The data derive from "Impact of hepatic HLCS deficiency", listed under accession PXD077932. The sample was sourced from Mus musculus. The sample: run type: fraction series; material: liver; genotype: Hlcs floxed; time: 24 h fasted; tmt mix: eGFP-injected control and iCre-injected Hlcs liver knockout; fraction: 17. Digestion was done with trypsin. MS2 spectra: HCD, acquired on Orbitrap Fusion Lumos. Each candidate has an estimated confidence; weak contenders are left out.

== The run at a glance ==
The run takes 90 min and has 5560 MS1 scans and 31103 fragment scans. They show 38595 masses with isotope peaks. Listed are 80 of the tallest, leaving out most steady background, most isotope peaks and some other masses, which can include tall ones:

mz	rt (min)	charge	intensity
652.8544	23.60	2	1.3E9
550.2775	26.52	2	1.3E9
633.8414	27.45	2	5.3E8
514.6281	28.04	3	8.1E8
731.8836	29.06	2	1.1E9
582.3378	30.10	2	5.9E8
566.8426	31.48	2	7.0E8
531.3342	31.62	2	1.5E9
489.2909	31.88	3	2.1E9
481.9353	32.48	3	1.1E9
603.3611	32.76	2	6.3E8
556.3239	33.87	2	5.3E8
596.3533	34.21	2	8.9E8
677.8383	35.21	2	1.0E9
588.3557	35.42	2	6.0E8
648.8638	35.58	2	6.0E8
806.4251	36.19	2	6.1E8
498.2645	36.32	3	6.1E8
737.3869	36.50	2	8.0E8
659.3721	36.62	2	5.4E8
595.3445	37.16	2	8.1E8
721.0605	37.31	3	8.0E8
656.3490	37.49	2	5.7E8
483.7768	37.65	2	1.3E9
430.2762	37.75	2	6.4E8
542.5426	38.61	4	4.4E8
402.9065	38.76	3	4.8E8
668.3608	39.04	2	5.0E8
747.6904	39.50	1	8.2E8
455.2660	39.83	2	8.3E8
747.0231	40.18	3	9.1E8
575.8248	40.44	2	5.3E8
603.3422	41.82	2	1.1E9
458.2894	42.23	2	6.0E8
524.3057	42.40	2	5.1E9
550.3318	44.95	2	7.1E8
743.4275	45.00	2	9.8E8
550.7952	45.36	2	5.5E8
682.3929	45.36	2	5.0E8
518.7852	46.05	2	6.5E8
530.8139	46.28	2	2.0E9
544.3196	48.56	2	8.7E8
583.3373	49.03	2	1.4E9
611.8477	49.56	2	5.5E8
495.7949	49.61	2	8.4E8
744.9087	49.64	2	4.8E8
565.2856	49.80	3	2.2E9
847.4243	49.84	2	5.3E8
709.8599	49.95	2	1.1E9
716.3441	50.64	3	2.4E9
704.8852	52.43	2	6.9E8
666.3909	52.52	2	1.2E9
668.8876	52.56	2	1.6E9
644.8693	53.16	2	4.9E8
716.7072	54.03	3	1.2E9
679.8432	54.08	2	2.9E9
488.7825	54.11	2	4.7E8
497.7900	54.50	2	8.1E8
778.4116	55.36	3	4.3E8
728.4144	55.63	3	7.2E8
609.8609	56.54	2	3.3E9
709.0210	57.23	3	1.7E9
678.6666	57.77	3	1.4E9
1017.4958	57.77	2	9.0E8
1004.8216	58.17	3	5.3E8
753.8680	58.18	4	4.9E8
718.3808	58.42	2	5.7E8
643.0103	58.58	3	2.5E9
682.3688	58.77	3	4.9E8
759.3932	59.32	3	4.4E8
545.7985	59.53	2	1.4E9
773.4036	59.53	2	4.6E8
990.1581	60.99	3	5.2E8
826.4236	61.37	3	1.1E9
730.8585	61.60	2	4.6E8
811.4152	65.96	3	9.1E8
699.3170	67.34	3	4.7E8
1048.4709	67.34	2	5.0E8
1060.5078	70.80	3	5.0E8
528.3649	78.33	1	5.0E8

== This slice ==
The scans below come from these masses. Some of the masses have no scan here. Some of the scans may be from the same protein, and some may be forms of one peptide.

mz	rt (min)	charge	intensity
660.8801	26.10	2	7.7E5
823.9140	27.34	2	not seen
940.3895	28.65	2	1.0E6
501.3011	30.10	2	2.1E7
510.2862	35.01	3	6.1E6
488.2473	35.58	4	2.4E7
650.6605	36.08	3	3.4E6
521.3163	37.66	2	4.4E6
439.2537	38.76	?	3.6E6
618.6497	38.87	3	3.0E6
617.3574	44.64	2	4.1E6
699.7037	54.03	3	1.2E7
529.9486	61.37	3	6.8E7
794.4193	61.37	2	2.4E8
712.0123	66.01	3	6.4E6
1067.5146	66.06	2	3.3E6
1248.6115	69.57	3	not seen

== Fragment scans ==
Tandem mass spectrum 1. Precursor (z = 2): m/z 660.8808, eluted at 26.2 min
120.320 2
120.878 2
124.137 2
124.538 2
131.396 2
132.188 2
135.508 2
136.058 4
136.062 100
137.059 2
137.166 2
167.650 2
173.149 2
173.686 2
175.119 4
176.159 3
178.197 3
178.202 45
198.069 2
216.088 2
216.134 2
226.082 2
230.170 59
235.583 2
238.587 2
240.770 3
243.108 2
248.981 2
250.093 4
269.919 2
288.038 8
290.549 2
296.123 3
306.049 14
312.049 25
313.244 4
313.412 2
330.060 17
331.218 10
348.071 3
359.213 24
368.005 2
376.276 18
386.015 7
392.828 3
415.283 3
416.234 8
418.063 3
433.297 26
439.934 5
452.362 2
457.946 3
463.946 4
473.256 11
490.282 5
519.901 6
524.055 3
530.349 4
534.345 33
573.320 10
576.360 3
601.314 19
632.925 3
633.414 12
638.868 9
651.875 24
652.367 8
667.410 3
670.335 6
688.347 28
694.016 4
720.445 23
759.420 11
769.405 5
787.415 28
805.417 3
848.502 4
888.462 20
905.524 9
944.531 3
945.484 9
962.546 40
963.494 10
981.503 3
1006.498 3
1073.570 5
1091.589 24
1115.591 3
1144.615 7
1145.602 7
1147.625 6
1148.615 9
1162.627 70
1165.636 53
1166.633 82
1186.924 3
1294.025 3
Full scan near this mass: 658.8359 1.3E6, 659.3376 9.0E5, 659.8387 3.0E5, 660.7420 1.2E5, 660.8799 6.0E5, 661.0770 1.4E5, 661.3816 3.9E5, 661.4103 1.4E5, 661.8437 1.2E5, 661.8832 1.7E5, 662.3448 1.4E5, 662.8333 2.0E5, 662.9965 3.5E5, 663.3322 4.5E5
Matches:
1) [TMT6plex]-EGGQSVTGK[TMT6plex], probability 0.99
Source protein: FGGY carbohydrate kinase domain-containing protein (Fggy, A2AJL3)
Fragment ions: 230.170 -> intact tag, 962.546 -> y8, 534.345 -> y3, 787.415 -> b6, 688.347 -> b5, 433.297 -> y2, 651.875 -> precursor-H2O++, 359.213 -> b1, 720.445 -> y5, 888.462 -> b7, 601.314 -> b4, 376.276 -> y1, 633.414 -> y4, 759.420 -> a6, 473.256 -> b3, 331.218 -> a1, 573.320 -> a4, 945.484 -> b8, 905.524 -> y7, 652.367 -> precursor-NH3++, 416.234 -> b2, 670.335 -> b5-H2O, 769.405 -> b6-H2O, 848.502 -> y6, 944.531 -> y8-H2O, 243.108 -> int. GGQ

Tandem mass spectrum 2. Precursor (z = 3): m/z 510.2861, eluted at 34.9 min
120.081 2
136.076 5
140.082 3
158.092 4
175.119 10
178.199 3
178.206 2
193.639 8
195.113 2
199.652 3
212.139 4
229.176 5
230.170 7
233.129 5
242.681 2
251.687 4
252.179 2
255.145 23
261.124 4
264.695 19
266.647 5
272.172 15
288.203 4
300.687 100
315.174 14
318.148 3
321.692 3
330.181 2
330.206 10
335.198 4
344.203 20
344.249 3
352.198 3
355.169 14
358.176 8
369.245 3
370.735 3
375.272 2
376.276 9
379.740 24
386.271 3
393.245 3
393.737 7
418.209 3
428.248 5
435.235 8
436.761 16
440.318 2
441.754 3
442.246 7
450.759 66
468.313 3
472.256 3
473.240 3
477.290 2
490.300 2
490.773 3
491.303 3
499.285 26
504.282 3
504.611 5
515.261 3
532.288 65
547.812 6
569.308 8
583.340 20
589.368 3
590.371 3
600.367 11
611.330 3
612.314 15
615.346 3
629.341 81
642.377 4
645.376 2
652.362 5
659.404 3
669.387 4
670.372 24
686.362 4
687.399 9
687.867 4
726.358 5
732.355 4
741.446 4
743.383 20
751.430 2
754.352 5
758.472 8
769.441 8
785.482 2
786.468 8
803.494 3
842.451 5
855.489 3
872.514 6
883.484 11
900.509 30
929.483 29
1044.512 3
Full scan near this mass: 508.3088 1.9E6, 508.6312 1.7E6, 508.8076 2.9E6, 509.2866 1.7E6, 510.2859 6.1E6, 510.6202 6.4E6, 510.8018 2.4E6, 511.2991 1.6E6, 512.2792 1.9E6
Matches:
1) [TMT6plex]-RVDSVNPPYPR, probability 0.99
Source protein: Vitronectin (Vtn, P29788)
Fragment ions: 300.687 -> b3++, 629.341 -> y5, 450.759 -> b6++, 532.288 -> y4, 900.509 -> b6, 929.483 -> y8, 499.285 -> b7++, 670.372 -> b4-NH3, 255.145 -> y2-NH3, 344.203 -> b4++, 743.383 -> y6, 583.340 -> b3-NH3, 612.314 -> y5-NH3, 272.172 -> y2, 315.174 -> y5++, 883.484 -> b6-NH3, 600.367 -> b3, 175.119 -> y1, 687.399 -> b4, 758.472 -> a5, 769.441 -> b5-NH3, 358.176 -> int. PPY, 435.235 -> y3, 193.639 -> b1++, 786.468 -> b5, 442.246 -> b6-NH3++, 230.170 -> intact tag, 393.737 -> b5++, 872.514 -> a6, 547.812 -> b8++, 842.451 -> y7, 726.358 -> y6-NH3, 233.129 -> int. PY-CO, 266.647 -> y4++, 136.076 -> Y immonium, 504.611 -> precursor-NH3+++, 261.124 -> int. PY, 669.387 -> b4-H2O, 158.092 -> y1-NH3, 335.198 -> b4-H2O++, 468.313 -> b2-NH3, 490.773 -> b7-NH3++, 659.404 -> a4, 386.271 -> b1, 515.261 -> y4-NH3, 1044.512 -> y9, 504.282 -> precursor-H2O+++, 441.754 -> b6-H2O++, 418.209 -> y3-NH3, 195.113 -> int. PP

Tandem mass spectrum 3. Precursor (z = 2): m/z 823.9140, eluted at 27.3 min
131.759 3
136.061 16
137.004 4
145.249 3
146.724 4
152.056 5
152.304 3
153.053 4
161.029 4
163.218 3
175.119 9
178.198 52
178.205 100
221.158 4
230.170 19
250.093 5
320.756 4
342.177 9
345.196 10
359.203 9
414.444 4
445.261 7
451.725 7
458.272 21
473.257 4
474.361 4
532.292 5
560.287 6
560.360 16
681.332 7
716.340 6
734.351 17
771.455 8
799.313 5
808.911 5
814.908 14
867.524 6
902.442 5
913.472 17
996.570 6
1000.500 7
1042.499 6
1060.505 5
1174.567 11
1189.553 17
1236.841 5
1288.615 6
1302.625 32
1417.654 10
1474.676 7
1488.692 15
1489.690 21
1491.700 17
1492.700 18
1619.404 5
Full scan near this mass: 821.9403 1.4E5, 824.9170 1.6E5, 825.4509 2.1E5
Matches:
1) [TMT6plex]-DGASSSPAASEVPSR, probability 0.99
Source protein: Ubiquitin carboxyl-terminal hydrolase MINDY-2 (Mindy2, Q6PDI6)
Fragment ions: 1302.625 -> y14, 458.272 -> y4, 230.170 -> intact tag, 1189.553 -> b11, 913.472 -> y9, 734.351 -> b6, 814.908 -> precursor-H2O++, 1174.567 -> y12, 345.196 -> b1, 342.177 -> y3-NH3, 175.119 -> y1, 359.203 -> y3, 445.261 -> a3, 1000.500 -> y10, 1288.615 -> b12, 1042.499 -> b10-H2O, 716.340 -> b6-H2O, 560.287 -> b4, 532.292 -> a4, 1060.505 -> b10, 902.442 -> b8, 473.257 -> b3

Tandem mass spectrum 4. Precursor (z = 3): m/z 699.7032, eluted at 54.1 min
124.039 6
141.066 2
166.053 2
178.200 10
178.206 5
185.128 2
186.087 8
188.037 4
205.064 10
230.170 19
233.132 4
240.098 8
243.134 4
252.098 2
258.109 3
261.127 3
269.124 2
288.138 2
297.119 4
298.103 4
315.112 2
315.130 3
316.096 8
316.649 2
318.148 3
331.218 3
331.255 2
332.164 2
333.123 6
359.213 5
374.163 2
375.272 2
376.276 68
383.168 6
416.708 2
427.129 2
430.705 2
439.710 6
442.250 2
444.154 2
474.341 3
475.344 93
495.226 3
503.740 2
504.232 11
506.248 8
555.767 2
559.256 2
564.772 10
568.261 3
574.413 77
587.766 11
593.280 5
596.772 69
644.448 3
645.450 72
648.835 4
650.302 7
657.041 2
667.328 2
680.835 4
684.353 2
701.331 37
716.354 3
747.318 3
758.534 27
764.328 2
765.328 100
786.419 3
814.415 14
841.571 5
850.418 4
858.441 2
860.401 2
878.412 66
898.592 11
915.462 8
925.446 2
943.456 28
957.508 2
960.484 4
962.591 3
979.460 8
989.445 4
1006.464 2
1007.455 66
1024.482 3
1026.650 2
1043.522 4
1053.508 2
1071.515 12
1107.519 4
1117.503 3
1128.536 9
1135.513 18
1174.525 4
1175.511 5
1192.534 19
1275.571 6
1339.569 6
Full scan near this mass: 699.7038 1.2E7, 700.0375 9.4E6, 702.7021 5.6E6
Matches:
1) [TMT6plex]-EM[Oxidation]SGDLEQGM[Oxidation]LAVVK[TMT6plex], probability 0.99
Source protein: Annexin A11 (Anxa11, P97384)
Fragment ions: 765.328 -> b5, 475.344 -> y2, 574.413 -> y3, 645.450 -> y4, 376.276 -> y1, 1007.455 -> b7, 878.412 -> b6, 701.331 -> b5-CH4SO, 943.456 -> b7-CH4SO, 758.534 -> y5, 230.170 -> intact tag, 1192.534 -> b9, 1135.513 -> b8, 814.415 -> b6-CH4SO, 1071.515 -> b8-CH4SO, 898.592 -> y7-CH4SO, 205.064 -> int. GM[Oxidation], 1128.536 -> b9-CH4SO, 506.248 -> b2, 240.098 -> int. EQ-H2O, 979.460 -> a7, 186.087 -> int. QG, 650.302 -> b4, 333.123 -> int. QGM[Oxidation], 1339.569 -> b10, 1275.571 -> b10-CH4SO, 841.571 -> y6-CH4SO, 359.213 -> b1, 593.280 -> b3, 1175.511 -> b9-NH3, 233.132 -> int. M[Oxidation]L-CO, 297.119 -> int. EQG-H2O, 989.445 -> b7-H2O, 850.418 -> a6, 1174.525 -> b9-H2O, 1107.519 -> a8, 243.134 -> int. LE, 1117.503 -> b8-H2O, 318.148 -> int. GM[Oxidation]L, 331.218 -> a1, 315.130 -> int. EQG, 258.109 -> int. EQ, 747.318 -> b5-H2O, 261.127 -> int. M[Oxidation]L, 962.591 -> y7, 185.128 -> int. LA, 860.401 -> b6-H2O, 332.164 -> int. M[Oxidation]LA, 1026.650 -> y8-CH4SO, 442.250 -> b2-CH4SO

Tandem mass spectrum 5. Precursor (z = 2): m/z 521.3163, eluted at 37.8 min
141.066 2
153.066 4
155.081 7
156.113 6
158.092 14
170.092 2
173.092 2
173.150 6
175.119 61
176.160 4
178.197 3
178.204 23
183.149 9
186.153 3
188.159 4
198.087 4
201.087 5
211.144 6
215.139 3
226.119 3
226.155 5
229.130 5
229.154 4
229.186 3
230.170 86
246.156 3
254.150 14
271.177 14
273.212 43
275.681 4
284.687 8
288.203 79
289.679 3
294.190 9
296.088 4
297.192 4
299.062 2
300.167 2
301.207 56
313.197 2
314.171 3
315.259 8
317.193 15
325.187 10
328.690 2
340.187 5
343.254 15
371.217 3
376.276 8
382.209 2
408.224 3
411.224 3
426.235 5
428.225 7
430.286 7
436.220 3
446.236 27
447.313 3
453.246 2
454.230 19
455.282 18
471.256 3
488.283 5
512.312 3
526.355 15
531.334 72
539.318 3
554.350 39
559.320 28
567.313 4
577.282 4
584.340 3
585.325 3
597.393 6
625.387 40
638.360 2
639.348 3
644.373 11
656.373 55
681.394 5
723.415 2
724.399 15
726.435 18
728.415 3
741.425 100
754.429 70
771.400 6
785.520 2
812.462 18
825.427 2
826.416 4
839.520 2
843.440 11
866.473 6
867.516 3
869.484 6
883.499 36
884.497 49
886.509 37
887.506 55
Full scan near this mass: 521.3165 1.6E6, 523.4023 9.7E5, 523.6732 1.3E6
Matches:
1) [TMT6plex]-APGVAELR, probability 0.99
Source protein: Dual specificity phosphatase 28 (Dusp28, Q8BTR5)
Fragment ions: 741.425 -> y7, 230.170 -> intact tag, 288.203 -> y2, 754.429 -> b6, 175.119 -> y1, 301.207 -> b1, 273.212 -> a1, 625.387 -> b5, 554.350 -> b4, 454.230 -> int. PGVAE, 455.282 -> b3, 726.435 -> a6, 724.399 -> y7-NH3, 526.355 -> a4, 158.092 -> y1-NH3, 254.150 -> int. PGV, 271.177 -> y2-NH3, 644.373 -> y6, 325.187 -> int. PGVA, 155.081 -> int. PG, 597.393 -> a5, 201.087 -> int. AE, 488.283 -> y4, 567.313 -> int. PGVAEL, 867.516 -> b7, 512.312 -> precursor-H2O++, 314.171 -> int. AEL, 471.256 -> y4-NH3, 371.217 -> y7++, 839.520 -> a7, 723.415 -> y7-H2O, 173.092 -> int. AE-CO

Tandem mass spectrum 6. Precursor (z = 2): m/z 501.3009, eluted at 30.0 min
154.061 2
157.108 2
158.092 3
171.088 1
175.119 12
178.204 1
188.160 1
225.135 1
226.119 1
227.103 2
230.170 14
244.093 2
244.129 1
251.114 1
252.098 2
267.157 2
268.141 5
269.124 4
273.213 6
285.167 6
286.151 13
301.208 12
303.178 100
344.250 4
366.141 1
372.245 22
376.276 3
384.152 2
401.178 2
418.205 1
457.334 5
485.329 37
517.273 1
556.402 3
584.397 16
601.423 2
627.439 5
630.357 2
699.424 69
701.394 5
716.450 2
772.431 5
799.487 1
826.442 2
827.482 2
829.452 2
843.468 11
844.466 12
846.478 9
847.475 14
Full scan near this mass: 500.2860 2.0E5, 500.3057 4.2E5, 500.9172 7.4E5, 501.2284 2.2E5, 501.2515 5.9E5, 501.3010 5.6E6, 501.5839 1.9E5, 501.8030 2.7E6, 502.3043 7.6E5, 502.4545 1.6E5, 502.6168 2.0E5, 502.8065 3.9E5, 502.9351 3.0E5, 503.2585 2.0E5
Matches:
1) [TMT6plex]-AALVDQR, probability 0.99
Source protein: FGGY carbohydrate kinase domain-containing protein (Fggy, A2AJL3)
Fragment ions: 303.178 -> y2, 699.424 -> b5, 485.329 -> b3, 372.245 -> b2, 584.397 -> b4, 230.170 -> intact tag, 286.151 -> y2-NH3, 175.119 -> y1, 301.208 -> b1, 285.167 -> y2-H2O, 273.213 -> a1, 701.394 -> y6, 457.334 -> a3, 344.250 -> a2, 158.092 -> y1-NH3, 556.402 -> a4, 157.108 -> y1-H2O, 401.178 -> y3-NH3, 630.357 -> y5, 244.093 -> int. DQ, 827.482 -> b6, 418.205 -> y3, 517.273 -> y4, 799.487 -> a6

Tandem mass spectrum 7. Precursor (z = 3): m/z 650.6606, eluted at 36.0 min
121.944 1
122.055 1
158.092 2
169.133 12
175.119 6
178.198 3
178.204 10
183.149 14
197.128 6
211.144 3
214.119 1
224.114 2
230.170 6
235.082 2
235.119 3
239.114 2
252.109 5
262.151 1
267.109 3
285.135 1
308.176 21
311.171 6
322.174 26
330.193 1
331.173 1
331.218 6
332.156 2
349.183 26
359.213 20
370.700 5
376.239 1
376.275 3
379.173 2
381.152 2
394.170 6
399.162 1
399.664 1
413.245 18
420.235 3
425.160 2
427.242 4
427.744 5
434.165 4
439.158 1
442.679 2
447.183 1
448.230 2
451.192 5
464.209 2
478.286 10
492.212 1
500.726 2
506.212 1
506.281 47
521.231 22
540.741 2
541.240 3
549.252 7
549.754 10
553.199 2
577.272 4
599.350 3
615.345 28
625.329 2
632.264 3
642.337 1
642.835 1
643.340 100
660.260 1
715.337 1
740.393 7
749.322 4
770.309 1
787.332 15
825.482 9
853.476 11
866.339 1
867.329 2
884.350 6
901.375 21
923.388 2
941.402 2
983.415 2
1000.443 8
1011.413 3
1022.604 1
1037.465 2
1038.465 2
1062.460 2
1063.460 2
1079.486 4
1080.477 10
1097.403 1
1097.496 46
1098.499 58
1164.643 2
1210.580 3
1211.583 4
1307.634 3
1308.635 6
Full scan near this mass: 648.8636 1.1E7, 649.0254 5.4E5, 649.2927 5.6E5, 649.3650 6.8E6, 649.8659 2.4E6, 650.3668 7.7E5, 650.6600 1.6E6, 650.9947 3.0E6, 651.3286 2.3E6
Matches:
1) [TMT6plex]-EFHPLPVNHEGDSSR, probability 0.99
Source protein: FGGY carbohydrate kinase domain-containing protein (Fggy, A2AJL3)
Fragment ions: 643.340 -> b3, 1098.499 -> y10 iso1, 506.281 -> b2, 1097.496 -> y10, 615.345 -> a3, 322.174 -> b3++, 349.183 -> y3, 521.231 -> y5, 901.375 -> y8, 359.213 -> b1, 787.332 -> y7, 183.149 -> int. PL-CO, 169.133 -> int. PV-CO, 853.476 -> b5, 1080.477 -> y10-NH3, 478.286 -> a2, 825.482 -> a5, 1000.443 -> y9, 740.393 -> b4, 549.252 -> y10++, 230.170 -> intact tag, 175.119 -> y1, 884.350 -> y8-NH3, 311.171 -> int. PVN, 197.128 -> int. PV, 394.170 -> y7++, 331.218 -> a1, 451.192 -> y8++, 370.700 -> b4++, 252.109 -> int. NH, 427.242 -> b5++, 577.272 -> int. PVNHE, 1211.583 -> y11 iso1, 1079.486 -> y10-H2O, 632.264 -> y6-H2O, 541.240 -> y10-NH3++ iso1, 1210.580 -> y11, 1307.634 -> y12, 235.119 -> int. HP, 267.109 -> int. HE, 211.144 -> int. PL, 381.152 -> int. NHE, 540.741 -> y10-NH3++, 158.092 -> y1-NH3, 448.230 -> int. PVNH, 500.726 -> y9++, 442.679 -> y8-NH3++, 224.114 -> int. NH-CO, 983.415 -> y9-NH3, 464.209 -> y4, 332.156 -> y3-NH3, 625.329 -> b3-H2O, 239.114 -> int. HE-CO, 331.173 -> y3-H2O, 642.835 -> b9-NH3++ iso1, 285.135 -> int. FH, 447.183 -> y4-NH3, 439.158 -> int. HEGD, 262.151 -> y2, 642.337 -> b9-NH3++, 214.119 -> int. VN, 492.212 -> y9-NH3++, 770.309 -> y7-NH3

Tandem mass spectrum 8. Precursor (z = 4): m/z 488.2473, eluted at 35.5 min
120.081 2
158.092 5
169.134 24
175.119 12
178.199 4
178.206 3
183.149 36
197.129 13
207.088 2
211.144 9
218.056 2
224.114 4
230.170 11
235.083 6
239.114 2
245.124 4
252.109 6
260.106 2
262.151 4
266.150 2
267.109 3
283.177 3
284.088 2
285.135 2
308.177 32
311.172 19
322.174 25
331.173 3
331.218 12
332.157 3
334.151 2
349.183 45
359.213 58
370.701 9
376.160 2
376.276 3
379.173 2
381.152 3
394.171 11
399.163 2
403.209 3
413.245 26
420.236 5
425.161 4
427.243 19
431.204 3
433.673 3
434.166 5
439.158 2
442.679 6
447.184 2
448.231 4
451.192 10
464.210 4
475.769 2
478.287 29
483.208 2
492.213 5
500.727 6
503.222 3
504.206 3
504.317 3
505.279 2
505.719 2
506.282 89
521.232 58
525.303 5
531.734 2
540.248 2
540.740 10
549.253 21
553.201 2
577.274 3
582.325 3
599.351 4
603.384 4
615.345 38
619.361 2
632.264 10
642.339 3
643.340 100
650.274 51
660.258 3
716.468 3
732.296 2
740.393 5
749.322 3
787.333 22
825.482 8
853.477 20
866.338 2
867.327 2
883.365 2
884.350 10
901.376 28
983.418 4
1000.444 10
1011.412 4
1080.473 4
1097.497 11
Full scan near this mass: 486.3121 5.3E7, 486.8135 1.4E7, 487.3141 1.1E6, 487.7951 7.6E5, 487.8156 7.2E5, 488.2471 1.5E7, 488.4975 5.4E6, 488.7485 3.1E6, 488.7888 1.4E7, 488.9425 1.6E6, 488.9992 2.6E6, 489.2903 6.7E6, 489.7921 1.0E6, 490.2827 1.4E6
Same neutral mass as scan 7, in a different charge state and at about the same time. Recurring here: that scan's y7, y7++, y8, y8++, y9, y9++, y10 and y10++.
Matches:
1) [TMT6plex]-EFHPLPVNHEGDSSR, probability 0.99
Source protein: FGGY carbohydrate kinase domain-containing protein (Fggy, A2AJL3)
Fragment ions: 643.340 -> b3, 506.282 -> b2, 521.232 -> y5, 359.213 -> b1, 650.274 -> y6, 349.183 -> y3, 615.345 -> a3, 183.149 -> int. PL-CO, 478.287 -> a2, 901.376 -> y8, 322.174 -> b3++, 169.134 -> int. PV-CO, 787.333 -> y7, 549.253 -> y10++, 853.477 -> b5, 427.243 -> b5++, 311.172 -> int. PVN, 197.129 -> int. PV, 331.218 -> a1, 175.119 -> y1, 1097.497 -> y10, 394.171 -> y7++, 230.170 -> intact tag, 451.192 -> y8++, 884.350 -> y8-NH3, 540.740 -> y10-NH3++, 1000.444 -> y9, 632.264 -> y6-H2O, 370.701 -> b4++, 211.144 -> int. PL, 825.482 -> a5, 252.109 -> int. NH, 442.679 -> y8-NH3++, 500.727 -> y9++, 740.393 -> b4, 492.213 -> y9-NH3++, 158.092 -> y1-NH3, 525.303 -> b7++, 464.210 -> y4, 448.231 -> int. PVNH, 245.124 -> y2-NH3, 1080.473 -> y10-NH3, 224.114 -> int. NH-CO, 983.418 -> y9-NH3, 262.151 -> y2, 331.173 -> y3-H2O, 577.274 -> int. PVNHE, 332.157 -> y3-NH3, 267.109 -> int. HE, 582.325 -> b8++, 503.222 -> y5-H2O, 504.206 -> y5-NH3, 381.152 -> int. NHE, 642.339 -> b9-NH3++, 540.248 -> y10-H2O++, 120.081 -> F immonium, 334.151 -> y9+++, 439.158 -> int. HEGD, 883.365 -> y8-H2O, 475.769 -> b6++, 285.135 -> int. FH, 447.184 -> y4-NH3, 239.114 -> int. HE-CO

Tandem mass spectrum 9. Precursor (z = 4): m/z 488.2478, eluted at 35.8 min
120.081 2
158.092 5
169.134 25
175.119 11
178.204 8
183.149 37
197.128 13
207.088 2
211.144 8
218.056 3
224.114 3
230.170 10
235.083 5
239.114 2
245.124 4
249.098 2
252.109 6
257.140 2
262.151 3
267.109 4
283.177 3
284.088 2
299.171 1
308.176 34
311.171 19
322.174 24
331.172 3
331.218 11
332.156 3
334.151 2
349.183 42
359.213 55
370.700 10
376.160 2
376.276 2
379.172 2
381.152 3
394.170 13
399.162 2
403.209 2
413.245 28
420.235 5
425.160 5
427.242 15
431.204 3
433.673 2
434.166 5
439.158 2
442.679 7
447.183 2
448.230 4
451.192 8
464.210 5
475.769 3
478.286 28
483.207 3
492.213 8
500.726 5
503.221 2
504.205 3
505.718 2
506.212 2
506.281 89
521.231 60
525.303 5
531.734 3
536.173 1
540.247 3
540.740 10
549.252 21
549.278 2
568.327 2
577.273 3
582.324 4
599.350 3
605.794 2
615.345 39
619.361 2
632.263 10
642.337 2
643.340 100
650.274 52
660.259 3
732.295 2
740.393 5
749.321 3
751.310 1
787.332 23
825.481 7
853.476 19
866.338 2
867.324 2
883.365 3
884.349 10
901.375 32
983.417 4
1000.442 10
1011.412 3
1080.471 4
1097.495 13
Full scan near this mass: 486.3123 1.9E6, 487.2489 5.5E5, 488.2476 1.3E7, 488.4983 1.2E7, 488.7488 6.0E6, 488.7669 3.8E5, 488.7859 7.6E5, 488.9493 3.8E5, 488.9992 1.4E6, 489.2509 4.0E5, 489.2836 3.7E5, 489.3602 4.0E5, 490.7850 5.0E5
The same precursor as scan 8 and at about the same time. Recurring here: that scan's y7++, y8, y8++, y9, y9++, y9+++, y10 and y10++.
Matches:
1) [TMT6plex]-EFHPLPVNHEGDSSR, probability 0.99
Source protein: FGGY carbohydrate kinase domain-containing protein (Fggy, A2AJL3)
Fragment ions: 643.340 -> b3, 506.281 -> b2, 521.231 -> y5, 359.213 -> b1, 650.274 -> y6, 349.183 -> y3, 615.345 -> a3, 183.149 -> int. PL-CO, 901.375 -> y8, 478.286 -> a2, 169.134 -> int. PV-CO, 322.174 -> b3++, 787.332 -> y7, 549.252 -> y10++, 853.476 -> b5, 311.171 -> int. PVN, 427.242 -> b5++, 197.128 -> int. PV, 394.170 -> y7++, 1097.495 -> y10, 331.218 -> a1, 175.119 -> y1, 540.740 -> y10-NH3++, 632.263 -> y6-H2O, 884.349 -> y8-NH3, 1000.442 -> y9, 370.700 -> b4++, 230.170 -> intact tag, 451.192 -> y8++, 211.144 -> int. PL, 492.213 -> y9-NH3++, 442.679 -> y8-NH3++, 825.481 -> a5, 252.109 -> int. NH, 500.726 -> y9++, 740.393 -> b4, 158.092 -> y1-NH3, 525.303 -> b7++, 464.210 -> y4, 983.417 -> y9-NH3, 582.324 -> b8++, 1080.471 -> y10-NH3, 245.124 -> y2-NH3, 267.109 -> int. HE, 448.230 -> int. PVNH, 262.151 -> y2, 540.247 -> y10-H2O++, 331.172 -> y3-H2O, 332.156 -> y3-NH3, 224.114 -> int. NH-CO, 577.273 -> int. PVNHE, 504.205 -> y5-NH3, 883.365 -> y8-H2O, 475.769 -> b6++, 381.152 -> int. NHE, 503.221 -> y5-H2O, 642.337 -> b9-NH3++, 439.158 -> int. HEGD, 334.151 -> y9+++, 447.183 -> y4-NH3, 120.081 -> F immonium, 605.794 -> y11++, 239.114 -> int. HE-CO, 249.098 -> int. HE-H2O

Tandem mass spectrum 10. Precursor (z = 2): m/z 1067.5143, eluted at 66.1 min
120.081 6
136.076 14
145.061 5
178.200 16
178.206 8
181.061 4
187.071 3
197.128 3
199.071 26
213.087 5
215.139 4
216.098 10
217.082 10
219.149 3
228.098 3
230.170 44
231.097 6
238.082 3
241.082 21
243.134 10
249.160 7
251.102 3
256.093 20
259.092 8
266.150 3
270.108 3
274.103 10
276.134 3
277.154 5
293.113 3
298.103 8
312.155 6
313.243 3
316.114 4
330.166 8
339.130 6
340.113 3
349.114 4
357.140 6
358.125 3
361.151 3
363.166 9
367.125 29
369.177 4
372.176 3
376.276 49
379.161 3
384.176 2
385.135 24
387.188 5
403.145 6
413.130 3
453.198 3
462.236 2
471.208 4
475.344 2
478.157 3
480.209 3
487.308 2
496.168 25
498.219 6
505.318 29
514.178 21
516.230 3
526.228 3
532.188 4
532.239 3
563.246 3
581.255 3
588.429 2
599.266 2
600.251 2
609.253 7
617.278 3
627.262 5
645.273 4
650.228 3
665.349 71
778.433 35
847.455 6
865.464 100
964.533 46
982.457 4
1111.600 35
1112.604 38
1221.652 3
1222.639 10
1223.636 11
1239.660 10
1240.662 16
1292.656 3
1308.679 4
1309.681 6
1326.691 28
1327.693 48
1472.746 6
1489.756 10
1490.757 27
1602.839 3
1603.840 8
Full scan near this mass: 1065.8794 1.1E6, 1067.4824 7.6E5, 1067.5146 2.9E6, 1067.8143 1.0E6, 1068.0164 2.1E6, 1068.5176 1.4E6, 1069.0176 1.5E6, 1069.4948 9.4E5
Matches:
1) EEGSELYSQFVSLC[Carbamidomethyl]EK[TMT6plex], probability 0.99
Source protein: D-aminoacyl-tRNA deacylase 2 (Dtd2, Q8BHA3)
Fragment ions: 865.464 -> y5, 665.349 -> y3, 376.276 -> y1, 964.533 -> y6, 230.170 -> intact tag, 1112.604 -> y7 iso1, 778.433 -> y4, 1111.600 -> y7, 505.318 -> y2, 1326.691 -> y9, 199.071 -> int. SE-H2O, 385.135 -> b4-H2O, 241.082 -> b2-H2O, 514.178 -> b5-H2O, 256.093 -> int. EGS-H2O, 136.076 -> Y immonium, 1223.636 -> y8-NH3 iso1, 217.082 -> int. SE, 1489.756 -> y10, 1222.639 -> y8-NH3, 274.103 -> int. EGS, 216.098 -> int. SQ, 1239.660 -> y8, 243.134 -> int. EL, 363.166 -> int. SQF, 259.092 -> b2, 330.166 -> int. SEL, 298.103 -> b3-H2O, 249.160 -> int. LY-CO, 403.145 -> b4, 312.155 -> int. SEL-H2O, 847.455 -> y5-H2O, 120.081 -> F immonium, 231.097 -> a2, 627.262 -> b6-H2O, 387.188 -> int. GSEL, 145.061 -> int. GS, 277.154 -> int. LY, 215.139 -> int. EL-CO, 316.114 -> b3, 532.188 -> b5, 645.273 -> b6, 1308.679 -> y9-H2O, 617.278 -> a6, 526.228 -> int. YSQF, 251.102 -> int. YS, 361.151 -> int. SLC[Carbamidomethyl], 379.161 -> int. YSQ, 1602.839 -> y11, 1221.652 -> y8-H2O, 276.134 -> int. QF, 187.071 -> int. EG, 487.308 -> y2-H2O, 462.236 -> int. SQFV

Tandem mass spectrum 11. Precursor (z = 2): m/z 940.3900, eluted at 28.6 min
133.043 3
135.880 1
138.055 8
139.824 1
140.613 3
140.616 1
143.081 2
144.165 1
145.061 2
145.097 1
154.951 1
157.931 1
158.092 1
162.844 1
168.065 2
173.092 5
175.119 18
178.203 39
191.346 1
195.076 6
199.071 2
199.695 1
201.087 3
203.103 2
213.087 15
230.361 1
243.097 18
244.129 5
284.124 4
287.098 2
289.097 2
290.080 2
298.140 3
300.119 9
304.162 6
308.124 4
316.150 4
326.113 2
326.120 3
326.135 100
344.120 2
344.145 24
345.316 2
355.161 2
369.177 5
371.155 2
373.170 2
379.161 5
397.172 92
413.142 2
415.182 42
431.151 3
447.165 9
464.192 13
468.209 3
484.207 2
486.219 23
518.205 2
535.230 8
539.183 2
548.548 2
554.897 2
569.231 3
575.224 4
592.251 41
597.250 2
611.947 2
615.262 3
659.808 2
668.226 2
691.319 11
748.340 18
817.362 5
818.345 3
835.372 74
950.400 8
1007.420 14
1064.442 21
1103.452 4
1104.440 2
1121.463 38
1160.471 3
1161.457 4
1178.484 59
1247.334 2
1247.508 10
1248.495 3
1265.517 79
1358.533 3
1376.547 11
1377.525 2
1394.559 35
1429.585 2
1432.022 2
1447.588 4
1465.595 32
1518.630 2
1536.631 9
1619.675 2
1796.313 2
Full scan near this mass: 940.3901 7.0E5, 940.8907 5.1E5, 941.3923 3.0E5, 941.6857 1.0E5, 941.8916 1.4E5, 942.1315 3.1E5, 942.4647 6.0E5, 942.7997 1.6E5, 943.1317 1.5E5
Matches:
1) [Acetyl]-AETAAESGGGGDSGVGAC[Carbamidomethyl]ER, probability 0.99
Source protein: tRNA-dihydrouridine(47) synthase [NAD(P)(+)]-like (Dus3l, Q91XI1)
Fragment ions: 326.135 -> b3-H2O, 397.172 -> b4-H2O, 1265.517 -> y14, 835.372 -> y8, 1178.484 -> y13, 415.182 -> b4, 592.251 -> y5, 1121.463 -> y12, 1394.559 -> y15, 1465.595 -> y16, 344.145 -> b3, 486.219 -> b5, 1064.442 -> y11, 175.119 -> y1, 243.097 -> b2, 748.340 -> y7, 1007.420 -> y10, 464.192 -> y3, 1376.547 -> y15-H2O, 691.319 -> y6, 1247.508 -> y14-H2O, 1536.631 -> y17, 447.165 -> y3-NH3, 950.400 -> y9, 535.230 -> y4, 304.162 -> y2, 244.129 -> int. TAA, 817.362 -> y8-H2O, 173.092 -> int. TA, 1103.452 -> y12-H2O, 575.224 -> y5-NH3, 1447.588 -> y16-H2O, 1161.457 -> y13-NH3, 316.150 -> a3, 615.262 -> b6, 201.087 -> int. AE, 818.345 -> y8-NH3, 133.043 -> C(cam) immonium, 468.209 -> b5-H2O, 1160.471 -> y13-H2O, 1248.495 -> y14-NH3, 143.081 -> int. AA, 287.098 -> int. GGGD, 518.205 -> y4-NH3, 1518.630 -> y17-H2O, 1619.675 -> y18-H2O, 290.080 -> int. C[Carbamidomethyl]E, 1104.440 -> y12-NH3, 289.097 -> int. GAC[Carbamidomethyl], 373.170 -> int. ETAA, 597.250 -> b6-H2O, 1377.525 -> y15-NH3, 145.061 -> int. SG, 158.092 -> y1-NH3, 145.097 -> int. TA-CO

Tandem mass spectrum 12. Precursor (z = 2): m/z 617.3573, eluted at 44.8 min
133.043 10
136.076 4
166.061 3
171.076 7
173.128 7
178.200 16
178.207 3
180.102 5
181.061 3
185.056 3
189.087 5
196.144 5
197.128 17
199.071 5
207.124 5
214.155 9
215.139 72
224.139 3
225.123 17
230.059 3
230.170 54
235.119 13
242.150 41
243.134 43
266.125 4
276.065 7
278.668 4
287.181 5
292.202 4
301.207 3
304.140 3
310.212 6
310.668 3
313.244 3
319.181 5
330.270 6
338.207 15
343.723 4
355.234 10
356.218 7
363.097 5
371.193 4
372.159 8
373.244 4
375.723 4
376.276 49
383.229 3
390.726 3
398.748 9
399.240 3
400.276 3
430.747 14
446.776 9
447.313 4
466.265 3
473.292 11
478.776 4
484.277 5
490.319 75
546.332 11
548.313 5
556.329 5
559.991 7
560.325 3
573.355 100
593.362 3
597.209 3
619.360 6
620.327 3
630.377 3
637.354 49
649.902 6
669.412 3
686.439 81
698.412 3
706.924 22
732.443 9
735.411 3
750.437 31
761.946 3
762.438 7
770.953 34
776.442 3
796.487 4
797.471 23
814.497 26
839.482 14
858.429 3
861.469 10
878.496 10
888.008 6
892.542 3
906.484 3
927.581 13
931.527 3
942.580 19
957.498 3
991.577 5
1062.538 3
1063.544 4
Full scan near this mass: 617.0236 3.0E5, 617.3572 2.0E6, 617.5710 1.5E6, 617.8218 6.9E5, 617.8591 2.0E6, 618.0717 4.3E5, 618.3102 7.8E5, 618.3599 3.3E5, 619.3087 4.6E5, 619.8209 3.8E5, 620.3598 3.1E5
Matches:
1) EILQIM[Oxidation]NK[TMT6plex], probability 0.99
Source protein: Polyribonucleotide nucleotidyltransferase 1, mitochondrial (Pnpt1, Q8K1R3)
Fragment ions: 573.355 -> y3-CH4SO, 686.439 -> y4-CH4SO, 490.319 -> y2, 215.139 -> a2, 230.170 -> intact tag, 637.354 -> y3, 376.276 -> y1, 243.134 -> b2, 750.437 -> y4, 814.497 -> y5-CH4SO, 225.123 -> b2-H2O, 338.207 -> b3-H2O, 927.581 -> y6-CH4SO, 473.292 -> y2-NH3, 878.496 -> y5, 861.469 -> y5-NH3, 355.234 -> int. ILQ, 356.218 -> b3, 991.577 -> y6, 484.277 -> b4, 343.723 -> y4-CH4SO++, 375.723 -> y4++, 620.327 -> y3-NH3, 466.265 -> b4-H2O

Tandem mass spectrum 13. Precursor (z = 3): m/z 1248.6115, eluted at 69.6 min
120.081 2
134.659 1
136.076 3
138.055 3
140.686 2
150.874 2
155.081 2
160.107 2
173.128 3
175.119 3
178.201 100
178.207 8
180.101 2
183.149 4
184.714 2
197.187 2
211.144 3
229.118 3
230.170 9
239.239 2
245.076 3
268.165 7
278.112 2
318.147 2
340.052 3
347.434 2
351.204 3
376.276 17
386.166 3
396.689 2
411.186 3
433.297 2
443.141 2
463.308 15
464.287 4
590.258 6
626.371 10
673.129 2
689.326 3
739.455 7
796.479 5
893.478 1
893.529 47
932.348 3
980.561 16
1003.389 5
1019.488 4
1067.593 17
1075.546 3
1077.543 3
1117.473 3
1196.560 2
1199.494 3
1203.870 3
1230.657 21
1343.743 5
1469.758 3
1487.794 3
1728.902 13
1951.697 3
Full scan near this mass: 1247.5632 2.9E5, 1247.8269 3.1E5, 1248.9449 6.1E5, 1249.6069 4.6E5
Matches:
1) [TMT6plex]-DQSEDEALELEGPLIM[Oxidation]PGSGSIYSSPGLYSK[TMT6plex], probability 0.80
Source protein: Fermitin family homolog 2 (Fermt2, Q8CIB5), if the peptide is right
Fragment ions: 893.529 -> y6, 1230.657 -> y9, 1067.593 -> y8, 376.276 -> y1, 980.561 -> y7, 463.308 -> y2, 1728.902 -> y15, 626.371 -> y3, 230.170 -> intact tag, 739.455 -> y4, 268.165 -> int. GPL, 1343.743 -> y10, 796.479 -> y5, 183.149 -> int. PL-CO, 1487.794 -> y12, 136.076 -> Y immonium, 386.166 -> int. PGSGS, 245.076 -> int. ED, 689.326 -> b4, 211.144 -> int. PL, 155.081 -> int. GP

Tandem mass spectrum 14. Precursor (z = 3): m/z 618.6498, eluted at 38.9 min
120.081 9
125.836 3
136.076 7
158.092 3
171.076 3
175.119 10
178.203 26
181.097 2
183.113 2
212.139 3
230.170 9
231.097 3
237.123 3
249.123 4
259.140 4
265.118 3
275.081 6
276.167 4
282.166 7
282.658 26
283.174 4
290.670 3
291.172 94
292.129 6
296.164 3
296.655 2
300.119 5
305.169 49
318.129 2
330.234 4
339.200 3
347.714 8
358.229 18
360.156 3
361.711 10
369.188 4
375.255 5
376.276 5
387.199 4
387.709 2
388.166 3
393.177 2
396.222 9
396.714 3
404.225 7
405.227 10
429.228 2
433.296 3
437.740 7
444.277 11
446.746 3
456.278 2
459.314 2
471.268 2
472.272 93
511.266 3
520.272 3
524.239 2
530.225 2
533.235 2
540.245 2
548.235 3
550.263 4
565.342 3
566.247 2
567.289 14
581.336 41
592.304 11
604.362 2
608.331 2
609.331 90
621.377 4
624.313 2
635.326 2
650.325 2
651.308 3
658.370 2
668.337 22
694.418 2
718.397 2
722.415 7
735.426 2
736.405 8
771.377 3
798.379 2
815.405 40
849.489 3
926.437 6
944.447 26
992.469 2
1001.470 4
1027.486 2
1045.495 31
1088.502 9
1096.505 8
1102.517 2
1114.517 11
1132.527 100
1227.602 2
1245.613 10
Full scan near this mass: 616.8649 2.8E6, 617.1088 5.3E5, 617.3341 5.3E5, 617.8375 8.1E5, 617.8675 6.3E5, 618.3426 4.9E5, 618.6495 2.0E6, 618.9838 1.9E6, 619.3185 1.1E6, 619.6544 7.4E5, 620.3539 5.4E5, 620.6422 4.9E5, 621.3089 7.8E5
Matches:
1) [TMT6plex]-QNHISTEFTYQTR, probability 0.99
Source protein: Ribokinase (Rbks, Q8R1Q9)
Fragment ions: 1132.527 -> y9, 472.272 -> b2, 609.331 -> b3, 305.169 -> b3++, 581.336 -> a3, 815.405 -> y6, 1045.495 -> y8, 944.447 -> y7, 668.337 -> y5, 358.229 -> b1, 567.289 -> y4, 1114.517 -> y9-H2O, 444.277 -> a2, 592.304 -> b3-NH3, 405.227 -> b5++, 1245.613 -> y10, 175.119 -> y1, 361.711 -> b4++, 230.170 -> intact tag, 396.222 -> b5-H2O++, 120.081 -> F immonium, 722.415 -> b4, 136.076 -> Y immonium, 404.225 -> y3, 926.437 -> y7-H2O, 292.129 -> int. YQ, 300.119 -> int. STE-H2O, 387.199 -> y3-NH3, 330.234 -> a1, 276.167 -> y2, 259.140 -> y2-NH3, 550.263 -> y4-NH3, 249.123 -> int. FT, 158.092 -> y1-NH3, 520.272 -> b7++, 446.746 -> b6-H2O++, 511.266 -> b7-H2O++, 396.714 -> b5-NH3++, 651.308 -> y5-NH3, 231.097 -> int. TE, 237.123 -> int. TY-CO, 296.164 -> b3-H2O++, 265.118 -> int. TY, 393.177 -> int. TYQ, 1027.486 -> y8-H2O, 1227.602 -> y10-H2O, 650.325 -> y5-H2O, 296.655 -> b3-NH3++, 798.379 -> y6-NH3, 635.326 -> b9-H2O++, 318.129 -> int. STE, 694.418 -> a4, 540.245 -> int. FTYQ

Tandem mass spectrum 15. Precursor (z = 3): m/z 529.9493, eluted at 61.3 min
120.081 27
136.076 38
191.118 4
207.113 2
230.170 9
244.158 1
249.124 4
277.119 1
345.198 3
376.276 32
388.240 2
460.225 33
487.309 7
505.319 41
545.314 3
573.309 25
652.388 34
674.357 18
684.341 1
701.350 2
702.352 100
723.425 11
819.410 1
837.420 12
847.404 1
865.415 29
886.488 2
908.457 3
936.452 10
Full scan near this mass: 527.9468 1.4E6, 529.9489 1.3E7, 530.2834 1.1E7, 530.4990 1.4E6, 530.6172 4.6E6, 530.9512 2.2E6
Matches:
1) [TMT6plex]-DDLEYAFEK[TMT6plex], probability 0.99
Source protein: UDP-glucuronosyltransferase (Ugt2b1, Q8R084)
Fragment ions: 702.352 -> b4, 505.319 -> y2, 136.076 -> Y immonium, 652.388 -> y3, 460.225 -> b2, 376.276 -> y1, 865.415 -> b5, 120.081 -> F immonium, 573.309 -> b3, 674.357 -> a4, 837.420 -> a5, 723.425 -> y4, 936.452 -> b6, 230.170 -> intact tag, 487.309 -> y2-H2O, 249.124 -> int. FE-CO, 345.198 -> b1, 545.314 -> a3, 908.457 -> a6, 886.488 -> y5, 277.119 -> int. FE, 244.158 -> y2-H2O++, 847.404 -> b5-H2O, 684.341 -> b4-H2O

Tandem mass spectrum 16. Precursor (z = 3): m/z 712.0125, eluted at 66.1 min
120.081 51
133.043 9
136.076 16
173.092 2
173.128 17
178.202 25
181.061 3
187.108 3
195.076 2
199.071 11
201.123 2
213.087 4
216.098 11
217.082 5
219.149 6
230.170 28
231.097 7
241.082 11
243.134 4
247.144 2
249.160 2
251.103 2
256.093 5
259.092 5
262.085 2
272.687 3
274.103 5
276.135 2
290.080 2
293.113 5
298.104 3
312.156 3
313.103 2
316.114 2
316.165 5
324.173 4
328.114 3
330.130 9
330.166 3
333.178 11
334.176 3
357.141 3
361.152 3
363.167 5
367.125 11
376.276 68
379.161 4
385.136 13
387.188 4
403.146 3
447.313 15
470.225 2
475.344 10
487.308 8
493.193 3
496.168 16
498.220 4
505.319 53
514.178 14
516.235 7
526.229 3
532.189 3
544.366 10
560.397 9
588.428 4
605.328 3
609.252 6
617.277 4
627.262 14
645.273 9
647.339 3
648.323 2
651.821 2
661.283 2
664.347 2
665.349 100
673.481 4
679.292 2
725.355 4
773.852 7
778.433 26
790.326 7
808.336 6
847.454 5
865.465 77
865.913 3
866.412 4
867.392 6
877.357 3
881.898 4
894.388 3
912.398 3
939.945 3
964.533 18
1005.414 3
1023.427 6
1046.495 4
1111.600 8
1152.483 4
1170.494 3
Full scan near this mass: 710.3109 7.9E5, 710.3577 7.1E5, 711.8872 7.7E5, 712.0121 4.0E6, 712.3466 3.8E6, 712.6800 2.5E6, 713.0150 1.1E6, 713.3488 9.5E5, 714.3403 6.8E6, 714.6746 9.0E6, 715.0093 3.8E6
The same neutral mass as scan 10, at another charge and at about the same time. Shared peaks include that scan's b6, y1, y2, y3, y4, y5, y6 and y7.
Matches:
1) EEGSELYSQFVSLC[Carbamidomethyl]EK[TMT6plex], probability 0.99
Source protein: D-aminoacyl-tRNA deacylase 2 (Dtd2, Q8BHA3)
Fragment ions: 665.349 -> y3, 865.465 -> y5, 376.276 -> y1, 505.319 -> y2, 120.081 -> F immonium, 230.170 -> intact tag, 778.433 -> y4, 964.533 -> y6, 173.128 -> int. SL-CO, 136.076 -> Y immonium, 627.262 -> b6-H2O, 514.178 -> b5-H2O, 385.136 -> b4-H2O, 333.178 -> y3++, 216.098 -> int. SQ, 199.071 -> int. SE-H2O, 241.082 -> b2-H2O, 133.043 -> C(cam) immonium, 645.273 -> b6, 487.308 -> y2-H2O, 1111.600 -> y7, 231.097 -> a2, 790.326 -> b7-H2O, 219.149 -> int. FV-CO, 808.336 -> b7, 1023.427 -> b9, 256.093 -> int. EGS-H2O, 363.167 -> int. SQF, 259.092 -> b2, 847.454 -> y5-H2O, 217.082 -> int. SE, 274.103 -> int. EGS, 316.165 -> int. FVS-H2O, 1152.483 -> b10-H2O, 617.277 -> a6, 243.134 -> int. EL, 387.188 -> int. GSEL, 324.173 -> y3-H2O++, 379.161 -> int. YSQ, 526.229 -> int. YSQF, 361.152 -> int. SLC[Carbamidomethyl], 403.146 -> b4, 647.339 -> y3-H2O, 330.166 -> int. SEL, 1005.414 -> b9-H2O, 1170.494 -> b10, 532.189 -> b5, 877.357 -> b8-H2O, 187.108 -> int. VS, 312.156 -> int. SEL-H2O, 334.176 -> int. FVS, 298.104 -> b3-H2O, 201.123 -> int. SL, 247.144 -> int. FV, 316.114 -> b3, 290.080 -> int. C[Carbamidomethyl]E, 648.323 -> y3-NH3, 251.103 -> int. YS, 276.135 -> int. QF, 262.085 -> int. C[Carbamidomethyl]E-CO

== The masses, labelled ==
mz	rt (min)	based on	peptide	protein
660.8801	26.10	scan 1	[TMT6plex]-EGGQSVTGK[TMT6plex]	Fggy
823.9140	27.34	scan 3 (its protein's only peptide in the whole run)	[TMT6plex]-DGASSSPAASEVPSR	Mindy2 (rests on one peptide)
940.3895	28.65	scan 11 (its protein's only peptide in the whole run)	[Acetyl]-AETAAESGGGGDSGVGAC[Carbamidomethyl]ER	Dus3l (rests on one peptide)
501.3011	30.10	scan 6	[TMT6plex]-AALVDQR	Fggy
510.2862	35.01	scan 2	[TMT6plex]-RVDSVNPPYPR	Vtn
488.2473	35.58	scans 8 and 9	[TMT6plex]-EFHPLPVNHEGDSSR	Fggy
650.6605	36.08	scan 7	[TMT6plex]-EFHPLPVNHEGDSSR	Fggy
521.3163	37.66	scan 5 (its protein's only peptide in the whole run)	[TMT6plex]-APGVAELR	Dusp28 (rests on one peptide)
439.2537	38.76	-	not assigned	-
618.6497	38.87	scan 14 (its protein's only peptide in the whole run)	[TMT6plex]-QNHISTEFTYQTR	Rbks (rests on one peptide)
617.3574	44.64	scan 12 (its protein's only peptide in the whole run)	EILQIM[Oxidation]NK[TMT6plex]	Pnpt1 (rests on one peptide)
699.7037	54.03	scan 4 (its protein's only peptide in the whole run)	[TMT6plex]-EM[Oxidation]SGDLEQGM[Oxidation]LAVVK[TMT6plex]	Anxa11 (rests on one peptide)
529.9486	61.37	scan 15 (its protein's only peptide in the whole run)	[TMT6plex]-DDLEYAFEK[TMT6plex]	Ugt2b1 (rests on one peptide)
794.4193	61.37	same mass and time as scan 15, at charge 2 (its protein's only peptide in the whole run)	[TMT6plex]-DDLEYAFEK[TMT6plex]	Ugt2b1 (rests on one peptide)
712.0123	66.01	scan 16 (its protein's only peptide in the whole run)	EEGSELYSQFVSLC[Carbamidomethyl]EK[TMT6plex]	Dtd2 (rests on one peptide)
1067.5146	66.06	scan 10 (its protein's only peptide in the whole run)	EEGSELYSQFVSLC[Carbamidomethyl]EK[TMT6plex]	Dtd2 (rests on one peptide)
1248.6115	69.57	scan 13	[TMT6plex]-DQSEDEALELEGPLIM[Oxidation]PGSGSIYSSPGLYSK[TMT6plex] (uncertain)	Fermt2, if the peptide is right

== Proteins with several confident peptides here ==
- Scans 1, 6, 7, 8 and 9: 3 peptides of FGGY carbohydrate kinase domain-containing protein (Fggy, A2AJL3). These scans cover residues 25-31, 96-110 and 329-337 of its 552 residues.